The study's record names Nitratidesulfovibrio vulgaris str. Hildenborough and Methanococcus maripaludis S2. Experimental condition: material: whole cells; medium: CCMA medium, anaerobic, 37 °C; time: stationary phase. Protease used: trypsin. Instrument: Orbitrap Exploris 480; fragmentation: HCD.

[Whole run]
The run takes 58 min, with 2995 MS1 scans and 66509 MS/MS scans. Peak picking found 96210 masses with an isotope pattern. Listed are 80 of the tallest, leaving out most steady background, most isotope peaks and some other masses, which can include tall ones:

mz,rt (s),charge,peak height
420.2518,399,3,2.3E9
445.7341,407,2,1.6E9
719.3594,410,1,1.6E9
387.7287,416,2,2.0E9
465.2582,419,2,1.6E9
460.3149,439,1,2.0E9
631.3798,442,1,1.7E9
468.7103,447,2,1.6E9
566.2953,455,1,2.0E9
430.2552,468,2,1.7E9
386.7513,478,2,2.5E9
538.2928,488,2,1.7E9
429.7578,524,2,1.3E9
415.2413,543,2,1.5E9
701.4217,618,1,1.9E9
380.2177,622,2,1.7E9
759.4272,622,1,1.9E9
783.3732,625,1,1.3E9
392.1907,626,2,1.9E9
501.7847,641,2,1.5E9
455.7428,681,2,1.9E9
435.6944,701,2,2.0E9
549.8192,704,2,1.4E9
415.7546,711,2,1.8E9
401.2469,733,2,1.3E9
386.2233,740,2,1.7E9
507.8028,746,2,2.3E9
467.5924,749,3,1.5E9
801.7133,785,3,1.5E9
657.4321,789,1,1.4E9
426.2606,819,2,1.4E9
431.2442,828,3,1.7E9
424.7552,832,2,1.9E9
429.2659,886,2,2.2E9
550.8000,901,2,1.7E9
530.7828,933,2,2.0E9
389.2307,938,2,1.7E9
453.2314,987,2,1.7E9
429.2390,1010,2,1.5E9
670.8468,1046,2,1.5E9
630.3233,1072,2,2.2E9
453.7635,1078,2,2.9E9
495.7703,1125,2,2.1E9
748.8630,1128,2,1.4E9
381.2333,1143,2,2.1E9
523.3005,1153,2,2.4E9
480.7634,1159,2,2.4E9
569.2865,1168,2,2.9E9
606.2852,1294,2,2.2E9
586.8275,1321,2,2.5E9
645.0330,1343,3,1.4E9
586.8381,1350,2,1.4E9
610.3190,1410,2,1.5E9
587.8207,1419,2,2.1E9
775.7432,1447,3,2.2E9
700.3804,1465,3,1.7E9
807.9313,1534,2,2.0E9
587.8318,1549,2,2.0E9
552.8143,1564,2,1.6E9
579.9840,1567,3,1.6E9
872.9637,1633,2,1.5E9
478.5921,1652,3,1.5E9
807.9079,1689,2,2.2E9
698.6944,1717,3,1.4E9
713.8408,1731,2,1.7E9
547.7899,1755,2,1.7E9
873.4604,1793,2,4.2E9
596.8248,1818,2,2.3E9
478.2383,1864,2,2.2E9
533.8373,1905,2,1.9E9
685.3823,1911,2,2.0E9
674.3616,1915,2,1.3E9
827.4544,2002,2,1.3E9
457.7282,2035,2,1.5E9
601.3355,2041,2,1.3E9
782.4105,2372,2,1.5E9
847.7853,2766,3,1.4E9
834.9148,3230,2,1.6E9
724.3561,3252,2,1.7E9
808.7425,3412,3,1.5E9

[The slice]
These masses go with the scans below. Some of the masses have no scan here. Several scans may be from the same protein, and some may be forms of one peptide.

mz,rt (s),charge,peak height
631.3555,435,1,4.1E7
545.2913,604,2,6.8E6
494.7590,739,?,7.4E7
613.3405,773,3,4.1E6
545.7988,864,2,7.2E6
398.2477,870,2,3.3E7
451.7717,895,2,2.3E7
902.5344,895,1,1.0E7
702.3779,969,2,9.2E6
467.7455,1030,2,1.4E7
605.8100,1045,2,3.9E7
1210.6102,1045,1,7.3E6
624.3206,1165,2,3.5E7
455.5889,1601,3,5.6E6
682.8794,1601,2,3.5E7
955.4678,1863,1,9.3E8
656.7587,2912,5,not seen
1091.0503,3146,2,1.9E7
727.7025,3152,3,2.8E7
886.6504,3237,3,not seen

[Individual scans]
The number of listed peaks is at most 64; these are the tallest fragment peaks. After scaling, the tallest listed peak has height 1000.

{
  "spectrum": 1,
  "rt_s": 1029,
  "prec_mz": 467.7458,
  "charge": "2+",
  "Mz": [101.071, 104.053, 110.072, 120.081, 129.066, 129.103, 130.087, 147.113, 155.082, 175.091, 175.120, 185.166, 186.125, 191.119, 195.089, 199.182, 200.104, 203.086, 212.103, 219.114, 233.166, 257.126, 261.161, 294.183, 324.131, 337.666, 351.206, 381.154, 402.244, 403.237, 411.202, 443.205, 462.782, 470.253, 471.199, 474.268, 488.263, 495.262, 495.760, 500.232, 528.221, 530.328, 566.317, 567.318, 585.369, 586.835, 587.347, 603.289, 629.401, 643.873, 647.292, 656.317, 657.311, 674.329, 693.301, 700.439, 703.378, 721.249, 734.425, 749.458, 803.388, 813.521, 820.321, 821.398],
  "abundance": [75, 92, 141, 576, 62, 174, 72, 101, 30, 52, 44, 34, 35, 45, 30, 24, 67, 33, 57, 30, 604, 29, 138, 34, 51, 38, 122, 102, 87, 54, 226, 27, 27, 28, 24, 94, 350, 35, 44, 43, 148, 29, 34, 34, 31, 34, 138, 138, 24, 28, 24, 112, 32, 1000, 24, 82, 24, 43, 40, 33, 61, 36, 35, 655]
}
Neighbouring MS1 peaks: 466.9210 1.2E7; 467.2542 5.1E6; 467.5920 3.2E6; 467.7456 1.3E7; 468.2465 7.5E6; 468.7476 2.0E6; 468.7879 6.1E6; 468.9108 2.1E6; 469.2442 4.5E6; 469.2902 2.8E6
Best candidate: LFADHGFK
ID confidence: firm, 99%
Source protein: Transcriptional regulator, TetR family (DVU_0629, Q72EE9, Nitratidesulfovibrio vulgaris)
Annotated peaks: H immonium = 110.072, F immonium = 120.081, y1-H2O = 129.103, y1-NH3 = 130.087, y1 = 147.113, int. FA-CO = 191.119, int. HG = 195.089, int. FA = 219.114, a2 = 233.166, b2 = 261.161, y2 = 294.183, int. ADH = 324.131, y6++ = 337.666, y3 = 351.206, int. ADHG = 381.154, y7++ = 411.202, y4-H2O = 470.253, int. FADH = 471.199, y4 = 488.263, y5 = 603.289, y6-H2O = 656.317, y6 = 674.329, y7-H2O = 803.388, y7 = 821.398

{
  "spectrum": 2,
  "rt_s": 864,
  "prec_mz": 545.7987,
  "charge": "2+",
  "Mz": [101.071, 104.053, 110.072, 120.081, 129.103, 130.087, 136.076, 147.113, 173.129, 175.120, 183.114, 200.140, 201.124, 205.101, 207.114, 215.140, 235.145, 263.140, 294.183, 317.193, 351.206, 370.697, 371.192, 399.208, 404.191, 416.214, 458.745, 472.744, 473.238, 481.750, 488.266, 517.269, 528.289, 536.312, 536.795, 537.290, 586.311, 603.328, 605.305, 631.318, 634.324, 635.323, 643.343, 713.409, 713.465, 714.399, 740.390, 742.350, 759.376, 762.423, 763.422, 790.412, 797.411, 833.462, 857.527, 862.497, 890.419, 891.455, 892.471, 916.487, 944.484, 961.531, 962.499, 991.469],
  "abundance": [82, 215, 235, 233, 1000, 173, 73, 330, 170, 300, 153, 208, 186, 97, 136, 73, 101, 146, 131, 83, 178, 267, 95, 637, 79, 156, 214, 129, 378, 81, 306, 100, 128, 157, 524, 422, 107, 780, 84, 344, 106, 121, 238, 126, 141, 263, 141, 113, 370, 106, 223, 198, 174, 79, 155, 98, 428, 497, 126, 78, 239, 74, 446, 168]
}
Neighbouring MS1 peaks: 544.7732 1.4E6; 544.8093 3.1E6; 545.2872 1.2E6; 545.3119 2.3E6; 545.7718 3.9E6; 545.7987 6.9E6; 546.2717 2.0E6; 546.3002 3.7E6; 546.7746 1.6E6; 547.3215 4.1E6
Compared with scan 1, the neutral mass is about 156.11 Da heavier. Recurring here: scan 1's y1, y2, y3 and y4.
Best candidate: RLFADHGFK
ID confidence: tentative, 55%
Source protein: Transcriptional regulator, TetR family (DVU_0629, Q72EE9, Nitratidesulfovibrio vulgaris), if the peptide is right
Annotated peaks: H immonium = 110.072, F immonium = 120.081, y1-H2O = 129.103, y1-NH3 = 130.087, y1 = 147.113, y2 = 294.183, y3 = 351.206, b6++ = 370.697, b7++ = 399.208, y8-H2O++ = 458.745, b8++ = 472.744, y4 = 488.266, precursor-H2O++ = 536.795, precursor-NH3++ = 537.290, b5-NH3 = 586.311, b5 = 603.328, b6 = 740.390, b7 = 797.411, y8-H2O = 916.487, b8 = 944.484
Apparently also in the isolation window: VTMQNLNDR, 2+, precursor 545.77. Ions: y1 = 175.120, b2 = 201.124, y3 = 404.191, y5 = 631.318, y6 = 759.376, y7 = 890.419, y8 = 991.469

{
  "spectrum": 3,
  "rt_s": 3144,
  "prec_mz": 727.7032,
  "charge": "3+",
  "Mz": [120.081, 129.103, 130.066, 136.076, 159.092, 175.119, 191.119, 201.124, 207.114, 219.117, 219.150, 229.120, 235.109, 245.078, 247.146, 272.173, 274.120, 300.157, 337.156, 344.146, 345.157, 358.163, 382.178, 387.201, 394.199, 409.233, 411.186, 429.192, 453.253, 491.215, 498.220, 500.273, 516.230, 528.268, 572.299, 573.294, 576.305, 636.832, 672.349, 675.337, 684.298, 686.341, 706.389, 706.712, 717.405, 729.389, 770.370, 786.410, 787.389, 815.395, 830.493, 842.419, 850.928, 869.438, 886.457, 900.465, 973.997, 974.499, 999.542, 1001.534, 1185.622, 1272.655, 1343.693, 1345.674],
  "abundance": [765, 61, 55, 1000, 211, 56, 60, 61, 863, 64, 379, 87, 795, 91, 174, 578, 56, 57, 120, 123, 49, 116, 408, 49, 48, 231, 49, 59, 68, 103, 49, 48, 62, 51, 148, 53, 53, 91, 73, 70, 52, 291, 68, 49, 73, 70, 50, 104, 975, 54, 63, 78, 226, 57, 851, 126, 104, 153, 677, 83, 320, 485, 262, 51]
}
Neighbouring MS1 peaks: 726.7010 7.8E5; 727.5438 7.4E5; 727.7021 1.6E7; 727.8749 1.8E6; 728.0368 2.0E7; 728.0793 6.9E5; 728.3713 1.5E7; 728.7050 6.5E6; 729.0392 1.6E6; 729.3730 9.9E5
Best candidate: YAFVEDLASWLVTNYHPR
ID confidence: firm, 99%
Source protein: Uncharacterized protein (DVU_1005, Q72DC4, Nitratidesulfovibrio vulgaris)
Annotated peaks: F immonium = 120.081, Y immonium = 136.076, W immonium = 159.092, y1 = 175.119, int. VT = 201.124, a2 = 207.114, int. FV-CO = 219.150, int. VE = 229.120, b2 = 235.109, int. ED = 245.078, int. FV = 247.146, y2 = 272.173, int. SW = 274.120, int. DLA = 300.157, int. VED = 344.146, int. ASW = 345.157, int. EDL = 358.163, b3 = 382.178, y6++ = 394.199, y3 = 409.233, int. FVED = 491.215, y8++ = 500.273, y4 = 572.299, y10++ = 636.832, y11++ = 672.349, y5 = 686.341, y6-NH3 = 770.370, y13++ = 786.410, y6 = 787.389, y14-NH3++ = 842.419, y14++ = 850.928, y7-NH3 = 869.438, y7 = 886.457, y15++ = 900.465, y16++ = 973.997, y16++ isotope = 974.499, y8 = 999.542, y9 = 1185.622, y10 = 1272.655, y11 = 1343.693

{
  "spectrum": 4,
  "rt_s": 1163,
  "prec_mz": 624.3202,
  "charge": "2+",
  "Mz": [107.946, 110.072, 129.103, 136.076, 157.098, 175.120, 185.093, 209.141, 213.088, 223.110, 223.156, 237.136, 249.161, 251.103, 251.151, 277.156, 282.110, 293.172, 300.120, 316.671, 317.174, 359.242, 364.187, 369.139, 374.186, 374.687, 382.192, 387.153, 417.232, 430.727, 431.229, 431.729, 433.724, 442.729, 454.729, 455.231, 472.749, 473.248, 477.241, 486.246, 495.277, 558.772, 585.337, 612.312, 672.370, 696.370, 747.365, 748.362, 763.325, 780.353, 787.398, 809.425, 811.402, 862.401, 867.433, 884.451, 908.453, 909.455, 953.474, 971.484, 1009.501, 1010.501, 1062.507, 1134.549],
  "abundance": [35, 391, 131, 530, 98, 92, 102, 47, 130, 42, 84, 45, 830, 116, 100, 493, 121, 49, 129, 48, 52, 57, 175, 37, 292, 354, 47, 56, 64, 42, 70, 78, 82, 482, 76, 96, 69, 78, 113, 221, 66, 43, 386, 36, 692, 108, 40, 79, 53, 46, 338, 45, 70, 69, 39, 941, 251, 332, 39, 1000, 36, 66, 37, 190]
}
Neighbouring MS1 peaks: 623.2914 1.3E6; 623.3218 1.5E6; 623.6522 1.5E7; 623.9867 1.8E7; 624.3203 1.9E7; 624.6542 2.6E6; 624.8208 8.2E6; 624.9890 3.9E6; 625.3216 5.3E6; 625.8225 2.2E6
Best candidate: IYSPDSPELAR
ID confidence: firm, 99%
Source protein: Transcriptional regulator, TetR family (DVU_0629, Q72EE9, Nitratidesulfovibrio vulgaris)
Annotated peaks: Y immonium = 136.076, int. SP-CO = 157.098, y1 = 175.120, int. SP = 185.093, int. PD = 213.088, int. YS-CO = 223.110, a2 = 249.161, int. YS = 251.103, b2 = 277.156, int. SPD-H2O = 282.110, y5++ = 293.172, int. SPD = 300.120, y3 = 359.242, b3 = 364.187, int. SPDS = 387.153, y8-H2O++ = 433.724, y8++ = 442.729, y9-H2O++ = 477.241, y9++ = 486.246, y10-H2O++ = 558.772, y5 = 585.337, y6 = 672.370, y7 = 787.398, y8 = 884.451, y9-H2O = 953.474, y9 = 971.484, y10 = 1134.549
Apparently also in the isolation window: HLMLHDLTPDTYREK, 3+, precursor 623.65. Ions: b2 = 251.151, b3 = 382.192, b4 = 495.277, y5 = 696.370, b6 = 747.365, y6 = 811.402, y7 = 908.453, y8 = 1009.501

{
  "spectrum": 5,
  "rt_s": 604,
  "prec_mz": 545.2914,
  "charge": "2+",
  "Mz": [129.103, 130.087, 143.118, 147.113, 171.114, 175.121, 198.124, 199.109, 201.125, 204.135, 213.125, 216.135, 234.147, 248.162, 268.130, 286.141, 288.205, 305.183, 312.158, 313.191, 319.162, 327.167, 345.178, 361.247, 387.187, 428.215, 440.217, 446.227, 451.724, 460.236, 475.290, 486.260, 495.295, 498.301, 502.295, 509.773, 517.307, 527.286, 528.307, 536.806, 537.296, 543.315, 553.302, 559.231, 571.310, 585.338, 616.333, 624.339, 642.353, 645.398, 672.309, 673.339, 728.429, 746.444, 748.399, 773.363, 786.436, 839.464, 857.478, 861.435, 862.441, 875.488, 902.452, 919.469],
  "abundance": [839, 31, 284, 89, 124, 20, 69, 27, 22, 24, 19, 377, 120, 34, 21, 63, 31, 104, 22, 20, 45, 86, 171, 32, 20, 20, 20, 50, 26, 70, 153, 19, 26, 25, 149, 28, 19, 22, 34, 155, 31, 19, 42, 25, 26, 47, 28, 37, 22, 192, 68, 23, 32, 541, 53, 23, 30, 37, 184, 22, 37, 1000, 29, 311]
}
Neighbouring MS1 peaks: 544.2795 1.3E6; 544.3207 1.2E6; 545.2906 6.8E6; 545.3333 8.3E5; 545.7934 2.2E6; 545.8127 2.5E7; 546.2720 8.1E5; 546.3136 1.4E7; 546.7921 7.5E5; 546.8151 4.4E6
Best candidate: AVGNYSHITK
ID confidence: firm, 99%
Source protein: Endoribonuclease, L-PSP family (DVU_0923, Q72DK6, Nitratidesulfovibrio vulgaris)
Annotated peaks: y1-H2O = 129.103, y1-NH3 = 130.087, a2 = 143.118, y1 = 147.113, b2 = 171.114, y2 = 248.162, y3 = 361.247, y8-NH3++ = 451.724, y8++ = 460.236, y4 = 498.301, y9++ = 509.773, y5 = 585.338, y6 = 748.399, y7 = 862.441, y8-NH3 = 902.452, y8 = 919.469
Apparently also in the isolation window: SKETVAGLASK, 2+, precursor 545.81. Ions: b2 = 216.135, y2 = 234.147, y3 = 305.183, b3 = 345.178, b4 = 446.227, y5 = 475.290, b6 = 616.333, y7 = 645.398, y8 = 746.444, b8 = 786.436, b9 = 857.478, y9 = 875.488

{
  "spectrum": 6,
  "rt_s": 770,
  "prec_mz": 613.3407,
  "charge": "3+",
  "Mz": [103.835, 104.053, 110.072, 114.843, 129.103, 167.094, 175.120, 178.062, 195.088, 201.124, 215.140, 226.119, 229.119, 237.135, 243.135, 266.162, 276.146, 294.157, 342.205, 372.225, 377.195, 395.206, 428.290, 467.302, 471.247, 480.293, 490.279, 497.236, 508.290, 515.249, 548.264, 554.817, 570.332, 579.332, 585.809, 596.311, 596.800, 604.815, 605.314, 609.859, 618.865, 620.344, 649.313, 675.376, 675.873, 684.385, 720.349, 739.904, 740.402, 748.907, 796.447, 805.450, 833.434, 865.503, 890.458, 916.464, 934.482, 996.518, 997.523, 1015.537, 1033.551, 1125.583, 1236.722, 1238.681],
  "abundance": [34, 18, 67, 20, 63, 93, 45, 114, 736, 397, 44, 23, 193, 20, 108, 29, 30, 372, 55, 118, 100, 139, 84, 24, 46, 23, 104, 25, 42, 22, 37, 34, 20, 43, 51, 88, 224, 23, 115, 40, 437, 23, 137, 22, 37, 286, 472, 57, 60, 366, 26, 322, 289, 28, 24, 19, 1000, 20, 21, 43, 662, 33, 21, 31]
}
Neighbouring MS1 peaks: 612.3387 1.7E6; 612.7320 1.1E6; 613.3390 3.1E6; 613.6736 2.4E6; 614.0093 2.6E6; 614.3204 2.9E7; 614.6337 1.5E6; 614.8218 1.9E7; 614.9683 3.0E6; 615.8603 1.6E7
Best candidate: DIIEMPSNRPGKKPQK
ID confidence: good, 90%
Source protein: Uncharacterized protein (DVU_1005, Q72DC4, Nitratidesulfovibrio vulgaris)
Annotated peaks: M immonium = 104.053, y1-H2O = 129.103, a2 = 201.124, b2 = 229.119, b3 = 342.205, y3 = 372.225, b4 = 471.247, b11-H2O++ = 596.800, y11-H2O++ = 609.859, y11++ = 618.865, y12-H2O++ = 675.376, y12-NH3++ = 675.873, y12++ = 684.385, y13-H2O++ = 739.904, y13-H2O++ isotope = 740.402, y13++ = 748.907, y14-H2O++ = 796.447, y14++ = 805.450, y11 = 1236.722

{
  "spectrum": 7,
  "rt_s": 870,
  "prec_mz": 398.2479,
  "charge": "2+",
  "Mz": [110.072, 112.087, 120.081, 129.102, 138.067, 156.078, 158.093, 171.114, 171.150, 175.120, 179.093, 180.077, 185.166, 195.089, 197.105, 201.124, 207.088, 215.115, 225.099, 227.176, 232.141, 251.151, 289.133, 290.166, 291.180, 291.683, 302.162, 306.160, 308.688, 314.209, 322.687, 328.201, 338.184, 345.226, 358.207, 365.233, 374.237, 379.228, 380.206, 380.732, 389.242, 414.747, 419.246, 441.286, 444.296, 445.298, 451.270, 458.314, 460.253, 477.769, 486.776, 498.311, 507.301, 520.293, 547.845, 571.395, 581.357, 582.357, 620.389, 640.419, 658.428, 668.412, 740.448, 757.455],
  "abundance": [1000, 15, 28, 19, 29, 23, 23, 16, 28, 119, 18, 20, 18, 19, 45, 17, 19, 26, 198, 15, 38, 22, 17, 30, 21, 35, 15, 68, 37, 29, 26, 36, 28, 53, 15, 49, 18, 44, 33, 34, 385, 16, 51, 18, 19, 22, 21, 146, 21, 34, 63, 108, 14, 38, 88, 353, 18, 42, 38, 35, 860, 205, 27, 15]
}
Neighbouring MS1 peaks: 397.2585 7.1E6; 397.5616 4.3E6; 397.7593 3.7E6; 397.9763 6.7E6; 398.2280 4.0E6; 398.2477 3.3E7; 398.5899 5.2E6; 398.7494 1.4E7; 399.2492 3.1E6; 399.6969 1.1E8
Best candidate: HSILLGR
ID confidence: firm, 99%
Source protein: Transcriptional regulator, TetR family (DVU_0629, Q72EE9, Nitratidesulfovibrio vulgaris)
Annotated peaks: H immonium = 110.072, R-NH3 immonium = 112.087, y1-NH3 = 158.093, y1 = 175.120, a2 = 197.105, int. SI = 201.124, b2-H2O = 207.088, y2-NH3 = 215.115, b2 = 225.099, int. IL = 227.176, y2 = 232.141, int. SIL = 314.209, y3-NH3 = 328.201, b3 = 338.184, y3 = 345.226, precursor-H2O++ = 389.242, y4-NH3 = 441.286, b4 = 451.270, y4 = 458.314, y5 = 571.395, y6-H2O = 640.419, y6 = 658.428
Apparently also in the isolation window: IGPRPVHASGPTLMR, 4+, precursor 397.98. Ions: b2 = 171.114, y2 = 306.160, y3 = 419.246, y4 = 520.293, b6 = 620.389, b7 = 757.455

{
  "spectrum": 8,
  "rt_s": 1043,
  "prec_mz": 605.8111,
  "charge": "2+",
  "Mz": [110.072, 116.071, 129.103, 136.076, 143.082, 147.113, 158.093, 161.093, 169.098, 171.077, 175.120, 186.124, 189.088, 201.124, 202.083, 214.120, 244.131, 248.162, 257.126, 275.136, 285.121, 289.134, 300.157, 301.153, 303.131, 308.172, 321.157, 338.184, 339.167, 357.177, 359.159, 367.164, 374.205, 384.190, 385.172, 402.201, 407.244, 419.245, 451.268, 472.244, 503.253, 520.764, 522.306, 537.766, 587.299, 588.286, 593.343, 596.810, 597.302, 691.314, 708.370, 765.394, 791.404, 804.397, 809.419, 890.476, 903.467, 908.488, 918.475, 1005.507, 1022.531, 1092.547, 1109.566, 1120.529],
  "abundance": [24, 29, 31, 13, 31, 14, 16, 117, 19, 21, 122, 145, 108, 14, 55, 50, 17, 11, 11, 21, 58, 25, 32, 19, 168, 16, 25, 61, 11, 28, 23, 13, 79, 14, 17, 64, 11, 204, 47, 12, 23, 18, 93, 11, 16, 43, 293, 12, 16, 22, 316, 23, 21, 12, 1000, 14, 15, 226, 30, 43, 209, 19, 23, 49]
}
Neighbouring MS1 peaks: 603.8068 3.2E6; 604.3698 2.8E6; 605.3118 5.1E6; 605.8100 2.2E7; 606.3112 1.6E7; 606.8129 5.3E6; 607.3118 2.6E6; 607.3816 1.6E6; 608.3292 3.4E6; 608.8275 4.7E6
Best candidate: TSNVTDAAIYR
ID confidence: firm, 99%
Source protein: Transcriptional regulator, TetR family (DVU_0629, Q72EE9, Nitratidesulfovibrio vulgaris)
Annotated peaks: Y immonium = 136.076, int. AA = 143.082, y1-NH3 = 158.093, a2 = 161.093, b2-H2O = 171.077, y1 = 175.120, int. NV-CO = 186.124, b2 = 189.088, int. VT = 201.124, int. SN = 202.083, int. NV = 214.120, a3 = 275.136, b3-H2O = 285.121, int. SNV = 301.153, b3 = 303.131, y2-NH3 = 321.157, y2 = 338.184, int. TDAA = 359.159, a4 = 374.205, b4-H2O = 384.190, b4-NH3 = 385.172, b4 = 402.201, y3 = 451.268, b5 = 503.253, y4 = 522.306, y5 = 593.343, precursor-H2O++ = 596.810, precursor-NH3++ = 597.302, y6 = 708.370, y7-H2O = 791.404, y7 = 809.419, y8-H2O = 890.476, y8 = 908.488, y9-NH3 = 1005.507, y9 = 1022.531, y10 = 1109.566

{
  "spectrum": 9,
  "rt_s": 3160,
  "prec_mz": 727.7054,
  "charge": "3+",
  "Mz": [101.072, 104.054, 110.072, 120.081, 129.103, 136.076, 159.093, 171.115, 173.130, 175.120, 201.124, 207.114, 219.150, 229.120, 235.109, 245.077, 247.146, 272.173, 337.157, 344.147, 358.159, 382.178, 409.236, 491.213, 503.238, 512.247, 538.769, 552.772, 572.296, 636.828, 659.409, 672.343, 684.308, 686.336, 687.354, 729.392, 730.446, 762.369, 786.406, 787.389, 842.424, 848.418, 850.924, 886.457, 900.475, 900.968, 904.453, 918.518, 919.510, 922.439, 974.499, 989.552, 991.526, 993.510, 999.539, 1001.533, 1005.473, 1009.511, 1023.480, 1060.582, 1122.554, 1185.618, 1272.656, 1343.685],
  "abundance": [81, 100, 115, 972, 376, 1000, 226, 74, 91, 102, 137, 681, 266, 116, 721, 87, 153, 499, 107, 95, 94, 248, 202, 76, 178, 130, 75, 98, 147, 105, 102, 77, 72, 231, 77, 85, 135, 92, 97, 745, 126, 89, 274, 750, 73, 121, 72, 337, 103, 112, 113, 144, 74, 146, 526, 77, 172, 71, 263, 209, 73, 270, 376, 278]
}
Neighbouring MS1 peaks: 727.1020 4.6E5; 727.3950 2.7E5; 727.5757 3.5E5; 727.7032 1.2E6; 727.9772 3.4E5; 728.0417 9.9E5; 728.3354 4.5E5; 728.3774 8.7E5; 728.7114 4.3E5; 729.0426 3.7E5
Same precursor as scan 3 and at about the same time. Shared peaks include that scan's y8, y9, y10, y10++, y11, y11++, y13++ and y14++.
Best candidate: YAFVEDLASWLVTNYHPR
ID confidence: firm, 99%
Source protein: Uncharacterized protein (DVU_1005, Q72DC4, Nitratidesulfovibrio vulgaris)
Annotated peaks: H immonium = 110.072, F immonium = 120.081, Y immonium = 136.076, W immonium = 159.093, int. VT-CO = 173.130, y1 = 175.120, int. VT = 201.124, a2 = 207.114, int. FV-CO = 219.150, int. VE = 229.120, b2 = 235.109, int. ED = 245.077, int. FV = 247.146, y2 = 272.173, int. VED = 344.147, int. EDL = 358.159, b3 = 382.178, y3 = 409.236, int. FVED = 491.213, y4 = 572.296, y10++ = 636.828, y11++ = 672.343, y5 = 686.336, y13++ = 786.406, y6 = 787.389, y14-NH3++ = 842.424, y14++ = 850.924, y7 = 886.457, y8 = 999.539, y17++ = 1009.511, y9 = 1185.618, y10 = 1272.656, y11 = 1343.685

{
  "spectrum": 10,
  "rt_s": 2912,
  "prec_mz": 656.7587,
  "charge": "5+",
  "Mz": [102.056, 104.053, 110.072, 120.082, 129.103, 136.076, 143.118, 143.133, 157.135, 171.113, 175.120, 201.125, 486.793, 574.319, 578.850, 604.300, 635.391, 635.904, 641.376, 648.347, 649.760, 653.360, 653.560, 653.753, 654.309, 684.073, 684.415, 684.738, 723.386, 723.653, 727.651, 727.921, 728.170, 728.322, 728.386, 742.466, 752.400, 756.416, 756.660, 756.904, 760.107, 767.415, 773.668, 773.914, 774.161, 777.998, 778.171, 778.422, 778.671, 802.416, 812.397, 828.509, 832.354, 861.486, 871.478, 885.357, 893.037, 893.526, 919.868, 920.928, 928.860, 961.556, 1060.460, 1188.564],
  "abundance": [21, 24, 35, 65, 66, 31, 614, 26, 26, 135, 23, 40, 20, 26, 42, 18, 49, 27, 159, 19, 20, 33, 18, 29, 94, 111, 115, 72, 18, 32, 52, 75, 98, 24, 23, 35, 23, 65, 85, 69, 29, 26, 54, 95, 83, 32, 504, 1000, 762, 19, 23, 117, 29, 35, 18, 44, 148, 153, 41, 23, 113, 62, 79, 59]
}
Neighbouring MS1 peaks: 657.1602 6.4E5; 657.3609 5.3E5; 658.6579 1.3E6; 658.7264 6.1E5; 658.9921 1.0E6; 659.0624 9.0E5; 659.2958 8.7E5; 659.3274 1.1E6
Best candidate: GISDGSVRDDIDKHETATIIAILLMGLNRR
ID confidence: good, 90%
Source protein: Transcriptional regulator, TetR family (DVU_0629, Q72EE9, Nitratidesulfovibrio vulgaris)
Annotated peaks: E immonium = 102.056, M immonium = 104.053, H immonium = 110.072, a2 = 143.118, b2 = 171.113, y1 = 175.120, y8++ = 486.793, y10++ = 578.850, y11++ = 635.391, y17+++ = 641.376, precursor-NH3^5 = 653.360, precursor-NH3^5 isotope = 653.560, y18+++ = 684.073, y13++ = 742.466, y20+++ = 760.107, y15++ = 828.509, y16++ = 893.037, y17++ = 961.556

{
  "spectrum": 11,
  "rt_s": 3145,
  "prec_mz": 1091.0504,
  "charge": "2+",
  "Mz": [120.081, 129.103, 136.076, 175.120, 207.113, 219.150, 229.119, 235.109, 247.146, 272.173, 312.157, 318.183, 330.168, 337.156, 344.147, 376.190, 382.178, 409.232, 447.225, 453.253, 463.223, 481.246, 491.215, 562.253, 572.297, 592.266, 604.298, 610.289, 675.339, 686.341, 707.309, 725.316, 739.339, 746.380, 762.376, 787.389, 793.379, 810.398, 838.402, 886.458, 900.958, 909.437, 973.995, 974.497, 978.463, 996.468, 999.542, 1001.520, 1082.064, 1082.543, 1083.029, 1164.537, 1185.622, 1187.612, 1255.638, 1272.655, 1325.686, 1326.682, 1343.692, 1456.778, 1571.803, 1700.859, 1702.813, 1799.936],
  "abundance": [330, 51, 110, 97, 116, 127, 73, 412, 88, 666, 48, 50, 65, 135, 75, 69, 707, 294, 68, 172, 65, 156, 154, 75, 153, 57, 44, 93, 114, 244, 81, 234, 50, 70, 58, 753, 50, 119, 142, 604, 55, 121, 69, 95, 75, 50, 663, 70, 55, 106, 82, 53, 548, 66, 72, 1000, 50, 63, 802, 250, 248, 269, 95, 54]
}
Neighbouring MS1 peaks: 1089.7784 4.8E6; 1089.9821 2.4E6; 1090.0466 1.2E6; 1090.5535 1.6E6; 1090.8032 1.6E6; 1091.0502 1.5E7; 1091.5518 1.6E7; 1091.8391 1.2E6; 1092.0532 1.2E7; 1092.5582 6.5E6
Same neutral mass as scan 3, in a different charge state and at about the same time. Shared peaks include scan 3's y5, y6, y7, y8, y9, y10, y11 and y16++.
Best candidate: YAFVEDLASWLVTNYHPR
ID confidence: firm, 99%
Source protein: Uncharacterized protein (DVU_1005, Q72DC4, Nitratidesulfovibrio vulgaris)
Annotated peaks: F immonium = 120.081, Y immonium = 136.076, y1 = 175.120, a2 = 207.113, int. FV-CO = 219.150, int. VE = 229.119, b2 = 235.109, int. FV = 247.146, y2 = 272.173, int. AFV = 318.183, int. VED = 344.147, int. FVE = 376.190, b3 = 382.178, y3 = 409.232, int. AFVE = 447.225, a4 = 453.253, b4 = 481.246, int. FVED = 491.215, y4 = 572.297, b5 = 610.289, y5 = 686.341, b6-H2O = 707.309, b6 = 725.316, y6 = 787.389, b7 = 838.402, y7 = 886.458, b8 = 909.437, y16++ = 973.995, y16++ isotope = 974.497, b9-H2O = 978.463, b9 = 996.468, y8 = 999.542, precursor-NH3++ = 1082.543, b10-H2O = 1164.537, y9 = 1185.622, y10-NH3 = 1255.638, y10 = 1272.655, y11-H2O = 1325.686, y11-H2O isotope = 1326.682, y11 = 1343.692, y12 = 1456.778, y13 = 1571.803, y14 = 1700.859

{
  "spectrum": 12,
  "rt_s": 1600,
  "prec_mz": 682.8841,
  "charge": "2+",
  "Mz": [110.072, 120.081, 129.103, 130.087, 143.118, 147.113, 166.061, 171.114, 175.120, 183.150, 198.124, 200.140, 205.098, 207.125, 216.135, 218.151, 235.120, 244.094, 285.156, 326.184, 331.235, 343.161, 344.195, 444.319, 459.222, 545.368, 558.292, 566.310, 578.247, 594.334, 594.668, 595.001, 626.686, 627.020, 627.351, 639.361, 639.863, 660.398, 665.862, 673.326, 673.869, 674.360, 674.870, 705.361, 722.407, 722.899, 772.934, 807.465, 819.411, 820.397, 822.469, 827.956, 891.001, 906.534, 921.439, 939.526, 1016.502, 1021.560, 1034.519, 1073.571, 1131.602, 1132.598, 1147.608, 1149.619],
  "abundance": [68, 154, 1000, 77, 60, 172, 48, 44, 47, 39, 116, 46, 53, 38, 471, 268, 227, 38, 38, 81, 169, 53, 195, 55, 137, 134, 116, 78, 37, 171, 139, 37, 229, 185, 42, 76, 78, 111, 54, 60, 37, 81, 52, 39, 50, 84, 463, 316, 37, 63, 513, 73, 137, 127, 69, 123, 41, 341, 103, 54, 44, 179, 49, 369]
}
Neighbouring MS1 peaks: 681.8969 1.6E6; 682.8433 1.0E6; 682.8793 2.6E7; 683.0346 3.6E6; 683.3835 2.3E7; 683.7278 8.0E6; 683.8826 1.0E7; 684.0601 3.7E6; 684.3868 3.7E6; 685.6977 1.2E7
Best candidate: SKQDVFDTIIAK
ID confidence: good, 90%
Source protein: Transcriptional regulator, TetR family (DVU_0629, Q72EE9, Nitratidesulfovibrio vulgaris)
Annotated peaks: F immonium = 120.081, y1-H2O = 129.103, y1-NH3 = 130.087, y1 = 147.113, b2-H2O = 198.124, y2-H2O = 200.140, b2 = 216.135, y2 = 218.151, int. QD = 244.094, b3-H2O = 326.184, y3 = 331.235, int. QDV = 343.161, b3 = 344.195, y4 = 444.319, b4 = 459.222, y5 = 545.368, b5 = 558.292, y10-H2O++ = 566.310, y11++ = 639.361, y11++ isotope = 639.863, y6 = 660.398, precursor-H2O++ = 673.869, precursor-NH3++ = 674.360, b6 = 705.361, y7 = 807.465, y8 = 906.534, b8 = 921.439, b9-H2O = 1016.502, y9 = 1021.560, b9 = 1034.519, y10-H2O = 1131.602, y10-NH3 = 1132.598, b10 = 1147.608, y10 = 1149.619

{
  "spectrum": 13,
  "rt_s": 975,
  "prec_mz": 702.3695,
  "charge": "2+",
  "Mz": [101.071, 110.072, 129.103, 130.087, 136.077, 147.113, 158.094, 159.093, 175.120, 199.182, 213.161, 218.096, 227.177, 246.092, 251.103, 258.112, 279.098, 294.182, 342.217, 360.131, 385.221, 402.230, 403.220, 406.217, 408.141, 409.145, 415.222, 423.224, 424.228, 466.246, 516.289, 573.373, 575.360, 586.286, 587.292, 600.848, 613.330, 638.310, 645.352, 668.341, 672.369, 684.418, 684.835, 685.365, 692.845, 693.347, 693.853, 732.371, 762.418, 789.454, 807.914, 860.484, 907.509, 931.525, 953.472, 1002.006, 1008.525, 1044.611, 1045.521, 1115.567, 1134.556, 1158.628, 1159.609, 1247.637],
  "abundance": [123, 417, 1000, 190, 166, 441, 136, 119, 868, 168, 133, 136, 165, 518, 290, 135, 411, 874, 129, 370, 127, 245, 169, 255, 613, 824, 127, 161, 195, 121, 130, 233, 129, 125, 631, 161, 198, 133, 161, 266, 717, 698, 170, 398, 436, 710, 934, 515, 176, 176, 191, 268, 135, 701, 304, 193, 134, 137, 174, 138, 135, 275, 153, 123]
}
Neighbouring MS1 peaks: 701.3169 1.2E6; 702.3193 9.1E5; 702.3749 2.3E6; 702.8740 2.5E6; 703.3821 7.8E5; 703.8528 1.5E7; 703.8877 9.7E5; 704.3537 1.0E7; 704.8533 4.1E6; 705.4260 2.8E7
Compared with scan 4, the neutral mass is about 156.10 Da heavier. The peaks in common include that scan's y1, y6 and y10.
Best candidate: RIYSPDSPELAR
ID confidence: good, 90%
Source protein: Transcriptional regulator, TetR family (DVU_0629, Q72EE9, Nitratidesulfovibrio vulgaris)
Annotated peaks: Y immonium = 136.077, y1-NH3 = 158.094, y1 = 175.120, y3-NH3 = 342.217, y6 = 672.369, precursor-NH3++ = 693.853, b6 = 732.371, y9-H2O = 953.472, b9 = 1045.521, y10 = 1134.556, y11 = 1247.637

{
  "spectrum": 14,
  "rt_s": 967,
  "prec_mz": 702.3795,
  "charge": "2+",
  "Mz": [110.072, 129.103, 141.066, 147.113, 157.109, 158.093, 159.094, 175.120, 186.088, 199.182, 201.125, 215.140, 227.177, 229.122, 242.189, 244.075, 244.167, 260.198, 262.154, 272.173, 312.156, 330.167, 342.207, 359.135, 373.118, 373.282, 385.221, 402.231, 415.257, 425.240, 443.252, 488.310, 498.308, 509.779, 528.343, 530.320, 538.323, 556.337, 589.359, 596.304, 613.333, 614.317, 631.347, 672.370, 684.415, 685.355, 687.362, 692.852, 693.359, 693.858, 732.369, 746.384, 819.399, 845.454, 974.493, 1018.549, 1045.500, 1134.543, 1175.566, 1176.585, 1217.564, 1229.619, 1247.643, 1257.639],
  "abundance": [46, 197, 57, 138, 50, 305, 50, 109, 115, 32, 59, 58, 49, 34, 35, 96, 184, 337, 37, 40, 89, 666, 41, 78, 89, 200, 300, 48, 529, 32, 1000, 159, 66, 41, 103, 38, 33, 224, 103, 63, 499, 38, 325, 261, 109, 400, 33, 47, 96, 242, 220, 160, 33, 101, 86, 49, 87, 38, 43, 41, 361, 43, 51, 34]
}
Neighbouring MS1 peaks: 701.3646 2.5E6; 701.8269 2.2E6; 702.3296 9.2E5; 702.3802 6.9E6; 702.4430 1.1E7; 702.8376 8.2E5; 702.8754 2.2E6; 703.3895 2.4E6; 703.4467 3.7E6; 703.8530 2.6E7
The same precursor as scan 13 and at about the same time. The peaks in common include that scan's b6, b9, y1, y6, y10 and y11.
Best candidate: RIYSPDSPELAR
ID confidence: good, 90%
Source protein: Transcriptional regulator, TetR family (DVU_0629, Q72EE9, Nitratidesulfovibrio vulgaris)
Annotated peaks: y1-H2O = 157.109, y1-NH3 = 158.093, y1 = 175.120, y6 = 672.370, precursor-H2O++ = 693.359, precursor-NH3++ = 693.858, b6 = 732.369, b7 = 819.399, b9 = 1045.500, y10 = 1134.543, b11 = 1229.619, y11 = 1247.643

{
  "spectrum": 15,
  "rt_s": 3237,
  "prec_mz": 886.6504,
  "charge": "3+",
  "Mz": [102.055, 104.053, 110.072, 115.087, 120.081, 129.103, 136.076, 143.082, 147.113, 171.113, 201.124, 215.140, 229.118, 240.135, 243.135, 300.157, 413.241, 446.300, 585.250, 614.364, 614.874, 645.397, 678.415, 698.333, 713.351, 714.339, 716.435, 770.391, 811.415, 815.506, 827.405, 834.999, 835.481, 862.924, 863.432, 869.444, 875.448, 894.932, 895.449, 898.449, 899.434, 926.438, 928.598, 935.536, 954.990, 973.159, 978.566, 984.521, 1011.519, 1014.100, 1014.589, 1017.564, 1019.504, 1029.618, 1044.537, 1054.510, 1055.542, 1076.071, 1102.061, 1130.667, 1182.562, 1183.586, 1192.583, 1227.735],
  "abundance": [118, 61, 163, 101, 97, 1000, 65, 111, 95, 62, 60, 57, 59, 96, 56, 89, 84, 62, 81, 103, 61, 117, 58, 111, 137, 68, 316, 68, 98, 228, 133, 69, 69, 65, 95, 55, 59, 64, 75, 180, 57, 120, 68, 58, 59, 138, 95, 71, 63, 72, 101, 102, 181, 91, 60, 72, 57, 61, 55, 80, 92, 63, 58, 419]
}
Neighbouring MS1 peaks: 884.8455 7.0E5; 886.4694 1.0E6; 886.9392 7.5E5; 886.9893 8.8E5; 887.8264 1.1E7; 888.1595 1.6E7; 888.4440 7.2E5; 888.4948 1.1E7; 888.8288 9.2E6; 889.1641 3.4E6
Best candidate: no confident match

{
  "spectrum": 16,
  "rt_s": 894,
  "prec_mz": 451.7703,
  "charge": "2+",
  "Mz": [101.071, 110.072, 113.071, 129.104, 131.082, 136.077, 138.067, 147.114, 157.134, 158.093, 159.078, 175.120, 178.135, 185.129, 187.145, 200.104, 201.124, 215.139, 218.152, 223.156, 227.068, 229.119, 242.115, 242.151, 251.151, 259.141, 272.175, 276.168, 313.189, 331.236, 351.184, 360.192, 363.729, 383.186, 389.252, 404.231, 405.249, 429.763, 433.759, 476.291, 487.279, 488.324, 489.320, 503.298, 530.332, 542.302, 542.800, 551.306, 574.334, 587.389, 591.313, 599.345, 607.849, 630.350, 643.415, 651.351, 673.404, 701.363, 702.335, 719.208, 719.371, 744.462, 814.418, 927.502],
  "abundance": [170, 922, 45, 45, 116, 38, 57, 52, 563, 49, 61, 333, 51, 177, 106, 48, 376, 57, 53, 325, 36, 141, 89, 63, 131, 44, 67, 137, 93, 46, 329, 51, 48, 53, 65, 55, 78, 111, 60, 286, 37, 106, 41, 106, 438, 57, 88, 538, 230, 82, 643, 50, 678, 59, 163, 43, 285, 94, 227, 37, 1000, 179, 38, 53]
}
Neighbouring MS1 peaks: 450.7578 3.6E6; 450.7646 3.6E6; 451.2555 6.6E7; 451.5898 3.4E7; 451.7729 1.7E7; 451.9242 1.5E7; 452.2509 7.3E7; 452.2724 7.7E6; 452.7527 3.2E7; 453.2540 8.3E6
Best candidate: GTTIAQIAK
ID confidence: good, 90%
Source protein: Transcriptional regulator, TetR family (DVU_0629, Q72EE9, Nitratidesulfovibrio vulgaris)
Annotated peaks: Q immonium = 101.071, y1-H2O = 129.104, a2 = 131.082, y1 = 147.114, b2 = 159.078, y2-NH3 = 201.124, y2 = 218.152, b3-H2O = 242.115, y3 = 331.236, y7-H2O++ = 363.729, y5 = 530.332, y6 = 643.415, y7 = 744.462

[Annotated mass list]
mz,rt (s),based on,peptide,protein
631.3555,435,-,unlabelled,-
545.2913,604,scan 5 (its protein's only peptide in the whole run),AVGNYSHITK,"Endoribonuclease, L-PSP family (Q72DK6) (rests on one peptide)"
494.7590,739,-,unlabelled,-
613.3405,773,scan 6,DIIEMPSNRPGKKPQK,Uncharacterized protein (Q72DC4)
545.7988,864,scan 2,RLFADHGFK (uncertain),"Transcriptional regulator, TetR family (Q72EE9), if the peptide is right"
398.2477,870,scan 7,HSILLGR,"Transcriptional regulator, TetR family (Q72EE9)"
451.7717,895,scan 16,GTTIAQIAK,"Transcriptional regulator, TetR family (Q72EE9)"
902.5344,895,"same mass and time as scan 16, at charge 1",GTTIAQIAK,"Transcriptional regulator, TetR family (Q72EE9)"
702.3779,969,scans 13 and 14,RIYSPDSPELAR,"Transcriptional regulator, TetR family (Q72EE9)"
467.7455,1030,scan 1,LFADHGFK,"Transcriptional regulator, TetR family (Q72EE9)"
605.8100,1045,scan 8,TSNVTDAAIYR,"Transcriptional regulator, TetR family (Q72EE9)"
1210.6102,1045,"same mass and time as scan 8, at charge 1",TSNVTDAAIYR,"Transcriptional regulator, TetR family (Q72EE9)"
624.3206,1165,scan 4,IYSPDSPELAR,"Transcriptional regulator, TetR family (Q72EE9)"
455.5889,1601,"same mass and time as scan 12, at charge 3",SKQDVFDTIIAK,"Transcriptional regulator, TetR family (Q72EE9)"
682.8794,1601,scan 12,SKQDVFDTIIAK,"Transcriptional regulator, TetR family (Q72EE9)"
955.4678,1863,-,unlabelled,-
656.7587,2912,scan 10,GISDGSVRDDIDKHETATIIAILLMGLNRR,"Transcriptional regulator, TetR family (Q72EE9)"
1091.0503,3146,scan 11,YAFVEDLASWLVTNYHPR,Uncharacterized protein (Q72DC4)
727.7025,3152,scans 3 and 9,YAFVEDLASWLVTNYHPR,Uncharacterized protein (Q72DC4)
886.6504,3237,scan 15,unlabelled,-

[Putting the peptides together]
- Scans 1, 4, 7, 8, 10, 12, 13, 14 and 16: 8 peptides of Transcriptional regulator, TetR family (DVU_0629, Q72EE9, Nitratidesulfovibrio vulgaris). These scans cover residues 15-42, 46-57, 62-68 and 133-174 of its 186 residues. Scan 2 may belong here too.
- Scans 3, 6, 9 and 11: 2 peptides of Uncharacterized protein (DVU_1005, Q72DC4, Nitratidesulfovibrio vulgaris). These scans cover residues 6-21 and 127-144 of its 406 residues.